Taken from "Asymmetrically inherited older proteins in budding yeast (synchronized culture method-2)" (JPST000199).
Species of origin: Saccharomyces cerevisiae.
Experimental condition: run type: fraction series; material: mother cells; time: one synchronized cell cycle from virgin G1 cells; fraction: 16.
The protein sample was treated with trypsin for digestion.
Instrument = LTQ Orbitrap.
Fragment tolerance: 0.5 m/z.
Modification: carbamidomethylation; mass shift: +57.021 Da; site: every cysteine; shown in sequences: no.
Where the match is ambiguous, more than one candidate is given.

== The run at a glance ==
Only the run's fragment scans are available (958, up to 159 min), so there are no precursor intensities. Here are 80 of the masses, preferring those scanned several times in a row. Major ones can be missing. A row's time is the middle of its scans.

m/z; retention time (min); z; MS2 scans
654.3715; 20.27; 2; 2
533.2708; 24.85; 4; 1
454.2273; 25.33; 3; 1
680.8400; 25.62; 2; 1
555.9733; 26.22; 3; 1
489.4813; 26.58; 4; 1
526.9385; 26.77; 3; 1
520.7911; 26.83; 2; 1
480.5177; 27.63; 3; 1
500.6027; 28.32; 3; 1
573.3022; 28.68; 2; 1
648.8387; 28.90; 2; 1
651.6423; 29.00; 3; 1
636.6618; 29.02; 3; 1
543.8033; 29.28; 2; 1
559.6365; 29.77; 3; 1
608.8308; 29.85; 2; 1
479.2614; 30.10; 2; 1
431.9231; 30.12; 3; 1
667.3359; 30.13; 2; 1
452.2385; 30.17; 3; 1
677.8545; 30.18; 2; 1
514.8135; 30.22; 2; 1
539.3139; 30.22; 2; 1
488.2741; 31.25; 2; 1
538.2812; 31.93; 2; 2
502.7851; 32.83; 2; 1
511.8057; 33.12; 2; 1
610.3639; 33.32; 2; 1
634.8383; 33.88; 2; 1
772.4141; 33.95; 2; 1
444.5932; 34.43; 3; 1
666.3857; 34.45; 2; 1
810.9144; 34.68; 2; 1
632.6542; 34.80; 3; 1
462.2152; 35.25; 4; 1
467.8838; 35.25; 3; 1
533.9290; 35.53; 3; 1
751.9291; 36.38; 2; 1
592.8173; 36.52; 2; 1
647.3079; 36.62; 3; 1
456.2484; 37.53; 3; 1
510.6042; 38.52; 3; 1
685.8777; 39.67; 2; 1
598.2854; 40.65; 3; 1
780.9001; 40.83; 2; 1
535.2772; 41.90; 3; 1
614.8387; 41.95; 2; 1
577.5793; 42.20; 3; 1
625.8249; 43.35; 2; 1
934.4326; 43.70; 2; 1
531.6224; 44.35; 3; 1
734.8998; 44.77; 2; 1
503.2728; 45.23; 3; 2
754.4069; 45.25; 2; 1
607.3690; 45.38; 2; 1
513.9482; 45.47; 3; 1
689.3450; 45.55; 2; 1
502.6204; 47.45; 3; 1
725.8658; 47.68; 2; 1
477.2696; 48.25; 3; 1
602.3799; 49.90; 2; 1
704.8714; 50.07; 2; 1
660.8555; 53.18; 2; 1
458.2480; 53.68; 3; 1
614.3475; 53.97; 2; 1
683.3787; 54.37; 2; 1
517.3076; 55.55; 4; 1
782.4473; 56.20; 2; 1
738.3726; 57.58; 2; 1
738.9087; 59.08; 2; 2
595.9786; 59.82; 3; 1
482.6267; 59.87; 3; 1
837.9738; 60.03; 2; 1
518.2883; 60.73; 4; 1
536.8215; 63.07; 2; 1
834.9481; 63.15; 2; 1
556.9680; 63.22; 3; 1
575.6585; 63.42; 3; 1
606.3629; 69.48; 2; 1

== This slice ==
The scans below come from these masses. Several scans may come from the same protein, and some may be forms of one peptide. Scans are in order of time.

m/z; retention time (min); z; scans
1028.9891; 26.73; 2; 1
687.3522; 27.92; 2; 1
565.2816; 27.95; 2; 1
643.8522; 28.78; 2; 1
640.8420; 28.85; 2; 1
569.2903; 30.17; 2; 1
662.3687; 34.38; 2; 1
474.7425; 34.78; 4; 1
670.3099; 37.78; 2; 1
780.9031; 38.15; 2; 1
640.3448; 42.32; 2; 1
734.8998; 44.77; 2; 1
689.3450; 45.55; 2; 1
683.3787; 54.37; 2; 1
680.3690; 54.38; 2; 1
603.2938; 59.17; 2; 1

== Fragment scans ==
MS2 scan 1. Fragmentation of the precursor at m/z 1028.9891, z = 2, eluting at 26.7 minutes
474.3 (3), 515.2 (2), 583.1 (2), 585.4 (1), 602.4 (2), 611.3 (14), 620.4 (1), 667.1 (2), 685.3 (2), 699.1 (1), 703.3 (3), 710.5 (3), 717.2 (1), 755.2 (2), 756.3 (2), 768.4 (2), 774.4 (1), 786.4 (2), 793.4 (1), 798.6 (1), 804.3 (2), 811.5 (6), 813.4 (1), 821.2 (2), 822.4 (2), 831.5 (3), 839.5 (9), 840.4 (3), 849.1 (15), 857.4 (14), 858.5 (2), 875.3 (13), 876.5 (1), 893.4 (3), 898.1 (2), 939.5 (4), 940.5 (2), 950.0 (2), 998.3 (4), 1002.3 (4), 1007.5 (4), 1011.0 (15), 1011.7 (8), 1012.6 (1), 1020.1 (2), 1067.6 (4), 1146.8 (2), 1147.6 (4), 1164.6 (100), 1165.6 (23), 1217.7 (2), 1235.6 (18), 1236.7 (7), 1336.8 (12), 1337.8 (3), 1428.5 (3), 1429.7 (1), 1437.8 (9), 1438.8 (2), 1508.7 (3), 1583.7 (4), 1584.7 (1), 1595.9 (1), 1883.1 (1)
Fragment ions: 474.3 [y4]; 611.3 [y5 +H]; 710.5 [y6 +V]; 811.5 [y7 +T]; 939.5 [y8 +Q]; 1067.6 [y10 +GA]; 1164.6 [y11 +P]; 1235.6 [y12 +A]; 1336.8 [y13 +T]; 1437.8 [y14 +T]; 1508.7 [y15 +A]; 755.2 [y15²⁺]; 849.1 [y17²⁺ +TS]; 893.4 [b10]; 1583.7 [b17]; 1146.8 [y11-H2O]; 1147.6 [y11-NH3]; 703.3 [b8-H2O]; 804.3 [b9-H2O]; 875.3 [b10-H2O]; 1428.5 [b16-H2O]; 876.5 [b10-H2O+i]; 940.5 [y8+i]; 1165.6 [y11+i]; 1236.7 [y12+i]; 1337.8 [y13+i]; 1438.8 [y14+i]; 1584.7 [b17+i]
Suggested sequence: GTSDTSATTAPGAQTVHNQGR
Match confidence: 0.99
From: Protein SAN1 (SAN1, P22470)

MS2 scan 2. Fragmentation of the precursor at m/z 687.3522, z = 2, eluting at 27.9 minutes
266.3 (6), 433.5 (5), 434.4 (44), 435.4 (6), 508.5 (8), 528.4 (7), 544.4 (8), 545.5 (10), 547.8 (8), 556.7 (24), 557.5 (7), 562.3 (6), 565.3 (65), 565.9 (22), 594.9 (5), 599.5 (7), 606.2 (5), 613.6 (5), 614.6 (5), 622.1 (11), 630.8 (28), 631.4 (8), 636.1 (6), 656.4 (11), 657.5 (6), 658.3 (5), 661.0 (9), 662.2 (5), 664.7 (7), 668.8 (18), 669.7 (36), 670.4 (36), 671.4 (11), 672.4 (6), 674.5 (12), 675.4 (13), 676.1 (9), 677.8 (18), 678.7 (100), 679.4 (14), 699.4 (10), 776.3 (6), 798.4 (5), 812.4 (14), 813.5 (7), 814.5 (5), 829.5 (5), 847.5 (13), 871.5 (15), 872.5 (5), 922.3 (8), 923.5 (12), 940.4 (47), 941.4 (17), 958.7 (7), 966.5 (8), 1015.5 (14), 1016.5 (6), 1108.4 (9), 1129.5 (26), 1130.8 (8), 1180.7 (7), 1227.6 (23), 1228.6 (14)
Fragment ions: 266.3 [y2 +LK[+6.0201]]; 434.4 [y4 +PA]; 562.3 [y5 +Q]; 699.4 [y6 +H]; 871.5 [y8 +GD]; 1015.5 [y10 +GS]; 508.5 [y10²⁺]; 1129.5 [y11 +N]; 565.3 [y11²⁺]; 630.8 [y12²⁺ +M]; 675.4 [b7]; 812.4 [b8 +H]; 940.4 [b9 +Q]; 1108.4 [b11 +PA]; 544.4 [y5-H2O]; 922.3 [b9-H2O]; 678.7 [p-H2O²⁺]; 435.4 [y4+i]; 813.5 [b8+i]; 872.5 [y8+i]; 941.4 [b9+i]; 1016.5 [y10+i]
Suggested sequence: IMNGSGDHQPALK[+6.0201]
Match confidence: 0.99
From: Mitochondrial dicarboxylate transporter (DIC1, Q06143)

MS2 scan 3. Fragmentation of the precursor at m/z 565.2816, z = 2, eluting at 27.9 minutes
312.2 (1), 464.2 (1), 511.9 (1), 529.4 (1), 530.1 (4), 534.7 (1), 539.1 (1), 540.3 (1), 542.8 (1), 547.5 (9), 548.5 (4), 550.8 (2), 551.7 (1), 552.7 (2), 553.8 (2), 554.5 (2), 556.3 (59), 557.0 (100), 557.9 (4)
Fragment ions: 556.3 [p-H2O²⁺]
Suggested sequence: QYEHFIHR
Match confidence: 0.80
From: Malate dehydrogenase, peroxisomal (MDH3, P32419), if the peptide is right

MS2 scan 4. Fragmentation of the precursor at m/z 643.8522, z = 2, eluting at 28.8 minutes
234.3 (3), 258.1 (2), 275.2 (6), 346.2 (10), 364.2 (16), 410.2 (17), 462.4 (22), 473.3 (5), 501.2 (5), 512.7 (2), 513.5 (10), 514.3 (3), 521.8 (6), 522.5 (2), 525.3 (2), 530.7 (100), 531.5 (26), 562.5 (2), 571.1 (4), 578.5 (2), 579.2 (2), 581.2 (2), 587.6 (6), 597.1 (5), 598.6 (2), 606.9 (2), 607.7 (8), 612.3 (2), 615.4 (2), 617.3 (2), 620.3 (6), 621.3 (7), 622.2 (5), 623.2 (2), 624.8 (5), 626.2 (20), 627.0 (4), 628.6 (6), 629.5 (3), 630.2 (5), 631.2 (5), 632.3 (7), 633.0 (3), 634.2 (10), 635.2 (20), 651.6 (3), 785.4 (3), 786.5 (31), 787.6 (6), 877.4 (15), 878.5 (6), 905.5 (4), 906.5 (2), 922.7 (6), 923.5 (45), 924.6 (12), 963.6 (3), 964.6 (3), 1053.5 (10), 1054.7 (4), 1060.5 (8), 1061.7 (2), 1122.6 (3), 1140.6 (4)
Fragment ions: 410.2 [y4]; 525.3 [y5 +D]; 786.5 [y7 +FN]; 923.5 [y8 +H]; 462.4 [y8²⁺]; 1060.5 [y9 +H]; 530.7 [y9²⁺]; 364.2 [b3 +IIH]; 501.2 [b4 +H]; 877.4 [b7 +FND]; 621.3 [y6-H2O]; 905.5 [y8-H2O]; 346.2 [b3-H2O]; 473.3 [a4]; 635.2 [p-H2O²⁺]; 787.6 [y7+i]; 878.5 [b7+i]; 924.6 [y8+i]; 1061.7 [y9+i]
Suggested sequence: IIHHFNDGLSK[+6.0201]
Match confidence: 0.99
From: Translation machinery-associated protein 64 (TMA64, Q04600)

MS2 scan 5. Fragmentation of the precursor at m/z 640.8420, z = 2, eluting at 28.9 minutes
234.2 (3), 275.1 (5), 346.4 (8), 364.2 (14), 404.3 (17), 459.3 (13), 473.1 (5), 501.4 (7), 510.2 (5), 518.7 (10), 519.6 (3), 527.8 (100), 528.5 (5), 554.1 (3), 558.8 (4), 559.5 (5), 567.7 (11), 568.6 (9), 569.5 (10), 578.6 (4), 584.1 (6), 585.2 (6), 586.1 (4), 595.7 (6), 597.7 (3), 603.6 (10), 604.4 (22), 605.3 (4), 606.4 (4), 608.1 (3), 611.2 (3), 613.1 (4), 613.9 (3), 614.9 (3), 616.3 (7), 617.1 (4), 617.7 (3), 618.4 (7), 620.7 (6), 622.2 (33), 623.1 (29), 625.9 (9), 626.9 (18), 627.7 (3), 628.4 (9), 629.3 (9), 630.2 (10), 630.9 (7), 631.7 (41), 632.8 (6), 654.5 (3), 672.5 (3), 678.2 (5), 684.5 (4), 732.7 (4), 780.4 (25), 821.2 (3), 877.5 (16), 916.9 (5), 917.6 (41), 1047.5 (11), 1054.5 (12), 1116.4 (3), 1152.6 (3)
Compared with scan 4, the neutral mass is about 6.02 Da lighter. The peaks in common include scan 4's b3 and b7. Moved by the same mass, divided by the ion's charge: scan 4's y4 to 404.3, y7 to 780.4, y8 to 917.6, y8²⁺ to 459.3, y9 to 1054.5.
Fragment ions: 234.2 [y2 +SK]; 404.3 [y4 +GL]; 780.4 [y7 +FND]; 917.6 [y8 +H]; 459.3 [y8²⁺]; 1054.5 [y9 +H]; 527.8 [y9²⁺]; 364.2 [b3 +IIH]; 877.5 [b7]; 1047.5 [b9 +GL]; 567.7 [b10²⁺ +S]; 616.3 [y6-NH3]; 518.7 [y9-H2O²⁺]; 346.4 [b3-H2O]; 631.7 [p-H2O²⁺]
Suggested sequence: IIHHFNDGLSK
Match confidence: 0.99
From: Translation machinery-associated protein 64 (TMA64, Q04600)

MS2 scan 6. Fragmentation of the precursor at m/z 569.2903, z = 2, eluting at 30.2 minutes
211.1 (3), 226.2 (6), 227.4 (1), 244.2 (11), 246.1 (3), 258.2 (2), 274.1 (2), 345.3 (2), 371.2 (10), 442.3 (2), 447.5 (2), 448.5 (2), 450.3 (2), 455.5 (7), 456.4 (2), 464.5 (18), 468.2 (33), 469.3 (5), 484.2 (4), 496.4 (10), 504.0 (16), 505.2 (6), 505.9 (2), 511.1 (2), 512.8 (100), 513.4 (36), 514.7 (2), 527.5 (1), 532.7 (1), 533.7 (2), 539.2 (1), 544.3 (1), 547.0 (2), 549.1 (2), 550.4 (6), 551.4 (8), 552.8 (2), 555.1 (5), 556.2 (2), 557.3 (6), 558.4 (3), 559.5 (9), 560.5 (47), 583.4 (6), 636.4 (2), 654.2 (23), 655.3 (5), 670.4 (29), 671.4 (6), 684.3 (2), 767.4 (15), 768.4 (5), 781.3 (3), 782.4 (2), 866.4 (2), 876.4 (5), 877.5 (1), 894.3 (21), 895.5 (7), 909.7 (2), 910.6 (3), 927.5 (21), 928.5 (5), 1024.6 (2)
Fragment ions: 244.2 [y2 +PK]; 468.2 [y4 +SH]; 583.4 [y5 +D]; 654.2 [y6 +A]; 767.4 [y7 +L]; 927.5 [y8 +C]; 464.5 [y8²⁺]; 1024.6 [y9 +P]; 512.8 [y9²⁺]; 211.1 [b2 +IP]; 371.2 [b3 +C]; 484.2 [b4 +L]; 670.4 [b6 +AD]; 894.3 [b8 +SH]; 496.4 [b9²⁺ +P]; 226.2 [y2-H2O]; 450.3 [y4-H2O]; 504.0 [y9-H2O²⁺]; 876.4 [b8-H2O]; 560.5 [p-H2O²⁺]; 469.3 [y4+i]; 655.3 [y6+i]; 671.4 [b6+i]; 768.4 [y7+i]; 877.5 [b8-H2O+i]; 895.5 [b8+i]; 928.5 [y8+i]
Suggested sequence: IPCLADSHPK
Match confidence: 0.99
From: Phosphoenolpyruvate carboxykinase (ATP) (PCK1, P10963)

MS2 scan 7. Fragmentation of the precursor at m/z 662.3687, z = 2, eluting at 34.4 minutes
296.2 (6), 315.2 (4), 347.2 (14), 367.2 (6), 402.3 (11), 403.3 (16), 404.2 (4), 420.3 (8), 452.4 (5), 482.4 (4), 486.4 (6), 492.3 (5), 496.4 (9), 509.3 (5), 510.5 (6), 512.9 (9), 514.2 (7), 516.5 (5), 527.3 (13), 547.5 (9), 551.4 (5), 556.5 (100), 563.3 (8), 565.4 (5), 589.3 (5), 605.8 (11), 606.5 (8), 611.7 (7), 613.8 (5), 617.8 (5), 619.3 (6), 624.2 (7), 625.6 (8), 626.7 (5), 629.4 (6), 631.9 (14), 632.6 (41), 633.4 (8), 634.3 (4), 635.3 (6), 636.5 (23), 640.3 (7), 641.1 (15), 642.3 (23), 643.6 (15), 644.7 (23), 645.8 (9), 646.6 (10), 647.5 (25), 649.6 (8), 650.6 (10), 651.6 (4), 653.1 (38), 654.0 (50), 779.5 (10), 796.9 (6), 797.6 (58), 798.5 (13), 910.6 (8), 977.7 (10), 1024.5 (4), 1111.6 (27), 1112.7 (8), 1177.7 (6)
Fragment ions: 347.2 [y3 +SLK]; 563.3 [y5 +SE]; 797.6 [y7 +HP]; 910.6 [y8 +L]; 1024.5 [y9 +N]; 512.9 [y9²⁺]; 1111.6 [y10 +S]; 556.5 [y10²⁺]; 605.8 [y11²⁺ +V]; 527.3 [b5]; 977.7 [b9]; 1177.7 [b11 +SL]; 642.3 [y6-H2O]; 779.5 [y7-H2O]; 547.5 [y10-H2O²⁺]; 509.3 [b5-H2O]; 510.5 [b5-NH3]; 646.6 [b6-H2O]; 636.5 [a6]; 653.1 [p-H2O²⁺]; 798.5 [y7+i]; 1112.7 [y10+i]
Suggested sequence: LVSNLHPSESLK
Match confidence: 0.99
From: U3 small nucleolar RNA-associated protein 20 (UTP20, P35194)

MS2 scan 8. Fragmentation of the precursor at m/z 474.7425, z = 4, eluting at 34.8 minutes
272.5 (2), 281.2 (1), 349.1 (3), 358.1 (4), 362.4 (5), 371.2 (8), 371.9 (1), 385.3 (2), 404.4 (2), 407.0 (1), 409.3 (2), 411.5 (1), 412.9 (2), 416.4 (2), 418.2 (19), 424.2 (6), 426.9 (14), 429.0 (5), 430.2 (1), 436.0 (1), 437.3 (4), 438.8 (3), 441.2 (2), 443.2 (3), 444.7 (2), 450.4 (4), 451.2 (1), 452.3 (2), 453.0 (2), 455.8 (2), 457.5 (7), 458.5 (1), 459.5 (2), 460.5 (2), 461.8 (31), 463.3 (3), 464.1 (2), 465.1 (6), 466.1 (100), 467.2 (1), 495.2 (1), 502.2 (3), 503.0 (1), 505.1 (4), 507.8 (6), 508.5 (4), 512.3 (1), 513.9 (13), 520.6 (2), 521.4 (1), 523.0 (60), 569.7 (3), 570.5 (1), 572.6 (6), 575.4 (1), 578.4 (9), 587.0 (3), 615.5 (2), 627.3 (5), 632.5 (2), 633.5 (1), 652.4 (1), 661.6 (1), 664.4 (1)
Fragment ions: 632.5 [y6]; 523.0 [y10²⁺]; 358.1 [b3 +YGH]; 627.3 [b6 +PDG]; 426.9 [b8²⁺ +PQ]; 513.9 [y15³⁺ or y10-H2O²⁺]; 578.4 [y17³⁺ or y11-NH3²⁺]; 633.5 [y6+i]
Suggested sequence: YGHPDGPQSTSHGIALPR[+6.0201]
Match confidence: 0.98
From: Protein translocation protein SEC63 (SEC63, P14906)

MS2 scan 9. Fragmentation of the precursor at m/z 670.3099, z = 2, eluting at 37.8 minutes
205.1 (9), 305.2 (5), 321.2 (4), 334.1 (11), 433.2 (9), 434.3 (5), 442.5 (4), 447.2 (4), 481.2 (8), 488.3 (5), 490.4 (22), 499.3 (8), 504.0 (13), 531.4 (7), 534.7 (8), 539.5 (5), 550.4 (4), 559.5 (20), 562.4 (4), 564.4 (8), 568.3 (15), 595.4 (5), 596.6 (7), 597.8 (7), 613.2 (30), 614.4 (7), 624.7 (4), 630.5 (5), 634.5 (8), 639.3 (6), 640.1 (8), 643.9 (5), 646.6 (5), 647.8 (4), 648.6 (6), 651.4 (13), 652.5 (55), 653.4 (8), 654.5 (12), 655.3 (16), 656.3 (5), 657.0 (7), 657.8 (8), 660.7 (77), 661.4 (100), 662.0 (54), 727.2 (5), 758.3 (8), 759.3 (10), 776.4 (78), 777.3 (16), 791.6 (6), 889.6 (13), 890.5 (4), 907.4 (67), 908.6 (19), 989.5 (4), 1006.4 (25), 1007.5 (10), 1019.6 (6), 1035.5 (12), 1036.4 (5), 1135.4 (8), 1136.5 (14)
Fragment ions: 305.2 [y3 +TGK]; 499.3 [y5 +GH]; 613.2 [y6 +N]; 776.4 [y7 +Y]; 907.4 [y8 +M]; 1006.4 [y9 +V]; 504.0 [y9²⁺]; 568.3 [y10²⁺ +E]; 205.1 [b2 +GF]; 334.1 [b3 +E]; 433.2 [b4 +V]; 564.4 [b5 +M]; 727.2 [b6 +Y]; 1035.5 [b9 +NGH]; 1136.5 [b10 +T]; 481.2 [y5-H2O]; 595.4 [y6-H2O]; 758.3 [y7-H2O]; 759.3 [y7-NH3]; 989.5 [y9-NH3]; 661.4 [p-H2O²⁺]; 777.3 [y7+i]; 1007.5 [y9+i]; 1036.4 [b9+i]
Suggested sequence: GFEVMYNGHTGK
Match confidence: 0.99
From: DNA-directed RNA polymerase II subunit RPB2 (RPB2, P08518)

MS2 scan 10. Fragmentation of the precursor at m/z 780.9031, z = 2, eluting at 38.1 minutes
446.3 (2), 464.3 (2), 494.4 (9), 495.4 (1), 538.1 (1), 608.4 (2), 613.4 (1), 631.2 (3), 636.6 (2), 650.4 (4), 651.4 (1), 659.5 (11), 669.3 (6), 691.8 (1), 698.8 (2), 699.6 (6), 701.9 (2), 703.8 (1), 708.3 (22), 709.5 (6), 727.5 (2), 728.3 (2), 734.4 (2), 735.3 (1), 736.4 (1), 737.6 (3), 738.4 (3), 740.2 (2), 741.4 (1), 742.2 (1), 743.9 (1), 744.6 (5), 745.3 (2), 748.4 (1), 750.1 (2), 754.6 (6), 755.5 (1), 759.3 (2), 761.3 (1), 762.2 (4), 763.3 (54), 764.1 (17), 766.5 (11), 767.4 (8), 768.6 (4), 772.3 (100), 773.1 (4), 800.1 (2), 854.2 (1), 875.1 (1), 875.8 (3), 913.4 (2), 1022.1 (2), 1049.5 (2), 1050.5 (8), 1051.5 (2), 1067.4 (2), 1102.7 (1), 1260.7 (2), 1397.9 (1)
Fragment ions: 494.4 [y4]; 744.6 [y6 +LH]; 875.8 [y7 +M]; 659.5 [y12²⁺]; 1067.4 [b10]; 669.3 [b7-NH3]; 1050.5 [b10-NH3]; 708.3 [b13²⁺ or y13-H2O²⁺]; 772.3 [p-H2O²⁺]; 495.4 [y4+i]; 1051.5 [b10-NH3+i]
Suggested sequence: QDGGTNLMLHPLHK
Match confidence: 0.99
From: Oxaloacetate tautomerase FMP41, mitochondrial (FMP41, P53889)

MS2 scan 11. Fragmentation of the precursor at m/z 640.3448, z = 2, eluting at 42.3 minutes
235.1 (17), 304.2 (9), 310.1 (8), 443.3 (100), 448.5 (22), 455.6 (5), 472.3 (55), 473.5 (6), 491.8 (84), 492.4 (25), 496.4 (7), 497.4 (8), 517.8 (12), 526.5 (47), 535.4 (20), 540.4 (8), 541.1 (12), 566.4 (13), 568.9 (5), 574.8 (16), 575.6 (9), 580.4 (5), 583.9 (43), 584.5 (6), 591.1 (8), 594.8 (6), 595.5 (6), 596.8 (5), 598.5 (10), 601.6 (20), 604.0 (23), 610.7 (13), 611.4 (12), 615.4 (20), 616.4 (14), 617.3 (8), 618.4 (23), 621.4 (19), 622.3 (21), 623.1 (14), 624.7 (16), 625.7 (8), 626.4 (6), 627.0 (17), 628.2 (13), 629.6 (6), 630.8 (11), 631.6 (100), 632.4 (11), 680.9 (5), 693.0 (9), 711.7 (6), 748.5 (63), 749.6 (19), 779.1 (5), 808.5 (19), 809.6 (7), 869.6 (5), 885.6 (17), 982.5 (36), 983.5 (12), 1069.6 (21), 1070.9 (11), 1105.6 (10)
Fragment ions: 472.3 [y4]; 748.5 [y6 +FE]; 885.6 [y7 +H]; 443.3 [y7²⁺]; 982.5 [y8 +P]; 491.8 [y8²⁺]; 1069.6 [y9 +S]; 535.4 [y9²⁺]; 583.9 [y10²⁺ +P]; 808.5 [b7]; 1105.6 [b10 +PTV]; 526.5 [y9-H2O²⁺]; 631.6 [p-H2O²⁺]; 473.5 [y4+i]; 749.6 [y6+i]; 809.6 [b7+i]; 983.5 [y8+i]
Suggested sequence: LPSPHFEPTVR
Match confidence: 0.99
From: Large ribosomal subunit protein bL27m (MRP7, P12687)

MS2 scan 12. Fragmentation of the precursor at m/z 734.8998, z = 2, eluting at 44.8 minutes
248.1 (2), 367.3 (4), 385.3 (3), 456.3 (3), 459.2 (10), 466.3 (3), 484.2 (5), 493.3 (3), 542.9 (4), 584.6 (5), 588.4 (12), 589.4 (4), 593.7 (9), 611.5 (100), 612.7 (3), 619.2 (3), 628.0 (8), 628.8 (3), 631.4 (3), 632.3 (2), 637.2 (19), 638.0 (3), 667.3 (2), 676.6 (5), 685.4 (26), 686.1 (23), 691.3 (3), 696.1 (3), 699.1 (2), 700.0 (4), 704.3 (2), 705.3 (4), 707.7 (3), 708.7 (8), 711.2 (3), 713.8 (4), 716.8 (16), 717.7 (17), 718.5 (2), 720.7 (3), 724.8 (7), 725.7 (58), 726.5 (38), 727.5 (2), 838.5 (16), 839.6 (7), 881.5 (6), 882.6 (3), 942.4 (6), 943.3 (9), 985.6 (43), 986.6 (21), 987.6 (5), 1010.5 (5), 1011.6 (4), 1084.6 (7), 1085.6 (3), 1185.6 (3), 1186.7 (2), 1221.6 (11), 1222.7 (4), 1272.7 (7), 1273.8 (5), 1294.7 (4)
Fragment ions: 459.2 [y4]; 588.4 [y5 +E]; 838.5 [y7 +IH]; 985.6 [y8 +F]; 493.3 [y8²⁺]; 1084.6 [y9 +V]; 542.9 [y9²⁺]; 1185.6 [y10 +T]; 593.7 [y10²⁺]; 1272.7 [y11 +S]; 637.2 [y11²⁺]; 685.4 [y12²⁺ +P]; 385.3 [b4]; 631.4 [b6 +VF]; 881.5 [b8 +IH]; 1010.5 [b9 +E]; 1294.7 [b12 +NGI]; 367.3 [b4-H2O]; 466.3 [b5-H2O]; 456.3 [a5]; 725.7 [p-H2O²⁺]; 589.4 [y5+i]; 839.6 [y7+i]; 882.6 [b8+i]; 986.6 [y8+i]; 1011.6 [b9+i]; 1085.6 [y9+i]; 1186.7 [y10+i]; 1273.8 [y11+i]
Suggested sequence: VPSTVFIHENGIR
Match confidence: 0.99
From: FACT complex subunit SPT16 (SPT16, P32558)

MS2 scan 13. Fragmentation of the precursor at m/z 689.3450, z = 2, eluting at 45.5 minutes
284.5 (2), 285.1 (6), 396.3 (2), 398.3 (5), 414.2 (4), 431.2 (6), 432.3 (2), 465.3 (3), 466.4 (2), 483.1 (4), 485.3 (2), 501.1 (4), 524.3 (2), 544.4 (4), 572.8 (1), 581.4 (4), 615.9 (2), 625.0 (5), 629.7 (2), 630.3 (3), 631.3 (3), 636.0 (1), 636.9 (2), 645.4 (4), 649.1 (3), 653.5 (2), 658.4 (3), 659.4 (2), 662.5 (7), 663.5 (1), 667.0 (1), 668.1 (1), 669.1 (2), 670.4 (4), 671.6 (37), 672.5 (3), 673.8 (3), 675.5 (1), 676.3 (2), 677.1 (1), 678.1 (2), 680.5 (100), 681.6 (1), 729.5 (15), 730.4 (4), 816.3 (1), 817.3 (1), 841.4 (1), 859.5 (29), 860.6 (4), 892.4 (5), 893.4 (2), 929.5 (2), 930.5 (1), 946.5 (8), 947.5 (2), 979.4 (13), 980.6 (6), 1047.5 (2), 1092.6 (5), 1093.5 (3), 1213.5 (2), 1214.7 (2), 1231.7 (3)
Fragment ions: 431.2 [y3 +FHK]; 544.4 [y4 +I]; 859.5 [y7 +PAF]; 946.5 [y8 +S]; 581.4 [y10²⁺ +NT]; 625.0 [y11²⁺ +S]; 947.5 [b9]; 501.1 [b5-H2O]; 670.4 [b7-NH3]; 1213.5 [b11-H2O]; 680.5 [p-H2O²⁺]; 860.6 [y7+i]; 1214.7 [b11-H2O+i]
Suggested sequence: ESNTSPAFIFHK
Match confidence: 0.99
From: Importin alpha re-exporter (CSE1, P33307)

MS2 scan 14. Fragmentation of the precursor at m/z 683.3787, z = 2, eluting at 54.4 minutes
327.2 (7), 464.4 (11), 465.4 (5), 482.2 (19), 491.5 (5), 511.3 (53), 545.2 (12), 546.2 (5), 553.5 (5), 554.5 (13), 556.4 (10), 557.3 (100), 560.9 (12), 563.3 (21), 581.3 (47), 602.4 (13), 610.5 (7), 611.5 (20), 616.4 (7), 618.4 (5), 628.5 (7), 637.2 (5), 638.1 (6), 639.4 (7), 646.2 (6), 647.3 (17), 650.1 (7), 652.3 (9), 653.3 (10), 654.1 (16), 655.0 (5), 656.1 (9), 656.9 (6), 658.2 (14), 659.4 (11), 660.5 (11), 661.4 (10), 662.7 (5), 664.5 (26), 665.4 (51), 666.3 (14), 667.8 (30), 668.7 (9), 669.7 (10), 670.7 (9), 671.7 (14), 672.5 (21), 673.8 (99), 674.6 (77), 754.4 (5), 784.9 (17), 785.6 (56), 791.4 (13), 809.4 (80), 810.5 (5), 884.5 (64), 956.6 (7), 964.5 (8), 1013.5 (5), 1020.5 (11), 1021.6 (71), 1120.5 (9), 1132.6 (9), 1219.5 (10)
Fragment ions: 557.3 [y5]; 672.5 [y6 +D]; 785.6 [y7 +I]; 884.5 [y8 +V]; 1021.6 [y9 +H]; 511.3 [y9²⁺]; 560.9 [y10²⁺ +V]; 611.5 [y11²⁺ +T]; 482.2 [b5]; 581.3 [b6 +V]; 809.4 [b8 +ID]; 956.6 [b9 +F]; 1013.5 [b10 +G]; 327.2 [b4-H2O]; 563.3 [b6-H2O]; 791.4 [b8-H2O]; 810.5 [b8+i]
Suggested sequence: GSTVHVIDFGLSK[+6.0201]
Match confidence: 0.99
From: Casein kinase I homolog HRR25 (HRR25, P29295)

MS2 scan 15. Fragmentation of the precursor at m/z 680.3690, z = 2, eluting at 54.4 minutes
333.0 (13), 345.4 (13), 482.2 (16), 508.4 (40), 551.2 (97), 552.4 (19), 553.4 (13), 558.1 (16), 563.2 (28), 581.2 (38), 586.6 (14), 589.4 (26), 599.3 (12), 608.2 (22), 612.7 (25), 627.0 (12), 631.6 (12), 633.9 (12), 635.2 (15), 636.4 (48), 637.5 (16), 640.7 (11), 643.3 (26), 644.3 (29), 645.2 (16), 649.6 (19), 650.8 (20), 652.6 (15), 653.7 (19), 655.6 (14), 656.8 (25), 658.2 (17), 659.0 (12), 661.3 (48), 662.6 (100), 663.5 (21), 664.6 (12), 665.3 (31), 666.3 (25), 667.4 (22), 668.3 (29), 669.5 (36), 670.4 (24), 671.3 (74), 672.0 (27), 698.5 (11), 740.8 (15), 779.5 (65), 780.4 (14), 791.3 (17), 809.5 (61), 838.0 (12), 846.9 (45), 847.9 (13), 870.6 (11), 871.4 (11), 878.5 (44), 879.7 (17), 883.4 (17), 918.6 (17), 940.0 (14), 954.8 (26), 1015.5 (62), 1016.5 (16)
Relative to scan 14, the neutral mass is about 6.02 Da lighter. Recurring here: that scan's b5, b6 and b8. Moved by the same mass: that scan's y5 to 551.2, y6 to 666.3, y7 to 779.5, y8 to 878.5, y9 to 1015.5.
Fragment ions: 551.2 [y5]; 666.3 [y6 +D]; 779.5 [y7 +I]; 878.5 [y8 +V]; 1015.5 [y9 +H]; 508.4 [y9²⁺]; 482.2 [b5]; 581.2 [b6 +V]; 809.5 [b8 +ID]; 563.2 [b6-H2O]; 791.3 [b8-H2O]; 671.3 [p-H2O²⁺]; 552.4 [y5+i]; 780.4 [y7+i]; 1016.5 [y9+i]
Suggested sequence: GSTVHVIDFGLSK
Match confidence: 0.99
From: Casein kinase I homolog HRR25 (HRR25, P29295)

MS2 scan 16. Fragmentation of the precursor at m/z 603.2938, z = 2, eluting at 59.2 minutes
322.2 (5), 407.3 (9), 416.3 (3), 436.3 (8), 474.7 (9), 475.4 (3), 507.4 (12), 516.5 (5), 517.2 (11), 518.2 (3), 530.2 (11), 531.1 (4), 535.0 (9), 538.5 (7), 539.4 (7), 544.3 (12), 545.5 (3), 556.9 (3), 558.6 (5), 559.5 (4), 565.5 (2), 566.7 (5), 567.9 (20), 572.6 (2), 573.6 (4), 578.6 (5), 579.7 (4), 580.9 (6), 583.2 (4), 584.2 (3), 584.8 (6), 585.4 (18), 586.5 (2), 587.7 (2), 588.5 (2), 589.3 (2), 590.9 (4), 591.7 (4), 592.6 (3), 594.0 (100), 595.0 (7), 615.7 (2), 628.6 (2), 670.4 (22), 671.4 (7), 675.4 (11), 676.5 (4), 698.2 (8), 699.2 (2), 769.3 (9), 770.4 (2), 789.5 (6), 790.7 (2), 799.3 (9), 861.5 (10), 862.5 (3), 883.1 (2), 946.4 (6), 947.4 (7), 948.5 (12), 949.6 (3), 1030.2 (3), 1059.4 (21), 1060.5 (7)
Fragment ions: 407.3 [y3 +FIK]; 544.3 [y4 +H]; 675.4 [y5 +M]; 861.5 [y6 +W]; 948.5 [y7 +S]; 474.7 [y7²⁺]; 567.9 [y9²⁺ +GE]; 799.3 [b7]; 946.4 [b8 +F]; 1059.4 [b9 +I]; 530.2 [b9²⁺ or y8-H2O²⁺]; 594.0 [p-H2O²⁺]; 545.5 [y4+i]; 676.5 [y5+i]; 862.5 [y6+i]; 949.6 [y7+i]
Suggested sequence: AGESWMHFIK
Match confidence: 0.99
From: Delta(24(24(1)))-sterol reductase ERG4 (ERG4, P25340)

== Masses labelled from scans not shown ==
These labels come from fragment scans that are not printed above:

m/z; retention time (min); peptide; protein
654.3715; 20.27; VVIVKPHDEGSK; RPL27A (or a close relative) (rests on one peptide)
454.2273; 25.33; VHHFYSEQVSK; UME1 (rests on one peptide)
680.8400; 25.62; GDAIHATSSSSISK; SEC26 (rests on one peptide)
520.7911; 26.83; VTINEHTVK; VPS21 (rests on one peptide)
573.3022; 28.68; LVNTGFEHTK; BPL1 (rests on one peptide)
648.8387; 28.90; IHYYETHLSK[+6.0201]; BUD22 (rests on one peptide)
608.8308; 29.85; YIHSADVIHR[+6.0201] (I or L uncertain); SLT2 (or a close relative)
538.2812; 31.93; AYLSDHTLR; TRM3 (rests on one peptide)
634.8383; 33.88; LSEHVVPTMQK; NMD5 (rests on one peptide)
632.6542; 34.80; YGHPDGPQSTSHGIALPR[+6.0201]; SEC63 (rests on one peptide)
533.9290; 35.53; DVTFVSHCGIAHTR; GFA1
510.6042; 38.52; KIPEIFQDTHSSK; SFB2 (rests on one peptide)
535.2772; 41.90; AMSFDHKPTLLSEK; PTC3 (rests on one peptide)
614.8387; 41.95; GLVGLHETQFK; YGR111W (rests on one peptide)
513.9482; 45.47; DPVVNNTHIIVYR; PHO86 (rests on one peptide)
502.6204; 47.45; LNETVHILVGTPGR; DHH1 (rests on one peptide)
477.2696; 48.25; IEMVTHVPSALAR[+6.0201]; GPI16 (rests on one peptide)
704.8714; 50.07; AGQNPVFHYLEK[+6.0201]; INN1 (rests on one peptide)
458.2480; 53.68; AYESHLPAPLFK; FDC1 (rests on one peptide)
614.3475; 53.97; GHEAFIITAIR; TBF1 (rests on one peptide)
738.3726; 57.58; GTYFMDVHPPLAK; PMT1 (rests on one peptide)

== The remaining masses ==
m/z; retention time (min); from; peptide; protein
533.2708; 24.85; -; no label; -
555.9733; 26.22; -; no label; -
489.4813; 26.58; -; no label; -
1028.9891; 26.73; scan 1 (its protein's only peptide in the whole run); GTSDTSATTAPGAQTVHNQGR; SAN1 (rests on one peptide)
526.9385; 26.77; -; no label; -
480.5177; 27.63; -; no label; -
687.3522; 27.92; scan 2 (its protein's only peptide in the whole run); IMNGSGDHQPALK[+6.0201]; DIC1 (rests on one peptide)
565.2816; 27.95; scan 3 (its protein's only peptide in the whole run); QYEHFIHR (uncertain); MDH3, if the peptide is right (rests on one peptide)
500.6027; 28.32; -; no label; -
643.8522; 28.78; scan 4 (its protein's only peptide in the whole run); IIHHFNDGLSK[+6.0201]; TMA64 (rests on one peptide)
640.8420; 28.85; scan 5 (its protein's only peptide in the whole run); IIHHFNDGLSK; TMA64 (rests on one peptide)
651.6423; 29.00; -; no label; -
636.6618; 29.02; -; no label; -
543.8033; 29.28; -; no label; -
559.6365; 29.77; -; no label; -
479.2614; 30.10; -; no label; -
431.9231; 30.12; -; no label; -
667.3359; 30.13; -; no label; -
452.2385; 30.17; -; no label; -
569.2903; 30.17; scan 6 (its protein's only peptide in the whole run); IPCLADSHPK; PCK1 (rests on one peptide)
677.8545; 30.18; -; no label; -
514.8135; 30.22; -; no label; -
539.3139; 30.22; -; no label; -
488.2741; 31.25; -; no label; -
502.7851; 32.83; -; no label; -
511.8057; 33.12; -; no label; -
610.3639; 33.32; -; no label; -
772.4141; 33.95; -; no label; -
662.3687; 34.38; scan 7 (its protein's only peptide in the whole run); LVSNLHPSESLK; UTP20 (rests on one peptide)
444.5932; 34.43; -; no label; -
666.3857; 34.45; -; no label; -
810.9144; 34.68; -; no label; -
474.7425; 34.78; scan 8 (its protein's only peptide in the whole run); YGHPDGPQSTSHGIALPR[+6.0201]; SEC63 (rests on one peptide)
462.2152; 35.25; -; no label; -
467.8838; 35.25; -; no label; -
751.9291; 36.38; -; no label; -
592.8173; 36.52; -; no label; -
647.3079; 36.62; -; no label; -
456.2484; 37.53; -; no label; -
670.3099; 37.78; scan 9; GFEVMYNGHTGK; RPB2
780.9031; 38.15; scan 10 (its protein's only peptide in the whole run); QDGGTNLMLHPLHK; FMP41 (rests on one peptide)
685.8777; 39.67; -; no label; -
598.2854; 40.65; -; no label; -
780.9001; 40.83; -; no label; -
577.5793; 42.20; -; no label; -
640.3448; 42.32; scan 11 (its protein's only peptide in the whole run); LPSPHFEPTVR; MRP7 (rests on one peptide)
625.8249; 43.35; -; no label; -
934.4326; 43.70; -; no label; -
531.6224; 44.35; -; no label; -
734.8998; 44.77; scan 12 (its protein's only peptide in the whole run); VPSTVFIHENGIR; SPT16 (rests on one peptide)
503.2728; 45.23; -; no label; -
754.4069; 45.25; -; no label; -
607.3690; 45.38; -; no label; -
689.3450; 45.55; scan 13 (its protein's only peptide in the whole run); ESNTSPAFIFHK; CSE1 (rests on one peptide)
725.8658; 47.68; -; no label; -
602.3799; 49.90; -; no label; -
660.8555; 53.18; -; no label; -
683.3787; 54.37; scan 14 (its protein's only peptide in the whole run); GSTVHVIDFGLSK[+6.0201]; HRR25 (rests on one peptide)
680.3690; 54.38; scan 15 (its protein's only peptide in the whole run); GSTVHVIDFGLSK; HRR25 (rests on one peptide)
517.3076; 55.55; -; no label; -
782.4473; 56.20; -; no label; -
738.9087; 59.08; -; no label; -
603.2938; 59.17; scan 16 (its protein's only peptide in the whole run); AGESWMHFIK; ERG4 (rests on one peptide)
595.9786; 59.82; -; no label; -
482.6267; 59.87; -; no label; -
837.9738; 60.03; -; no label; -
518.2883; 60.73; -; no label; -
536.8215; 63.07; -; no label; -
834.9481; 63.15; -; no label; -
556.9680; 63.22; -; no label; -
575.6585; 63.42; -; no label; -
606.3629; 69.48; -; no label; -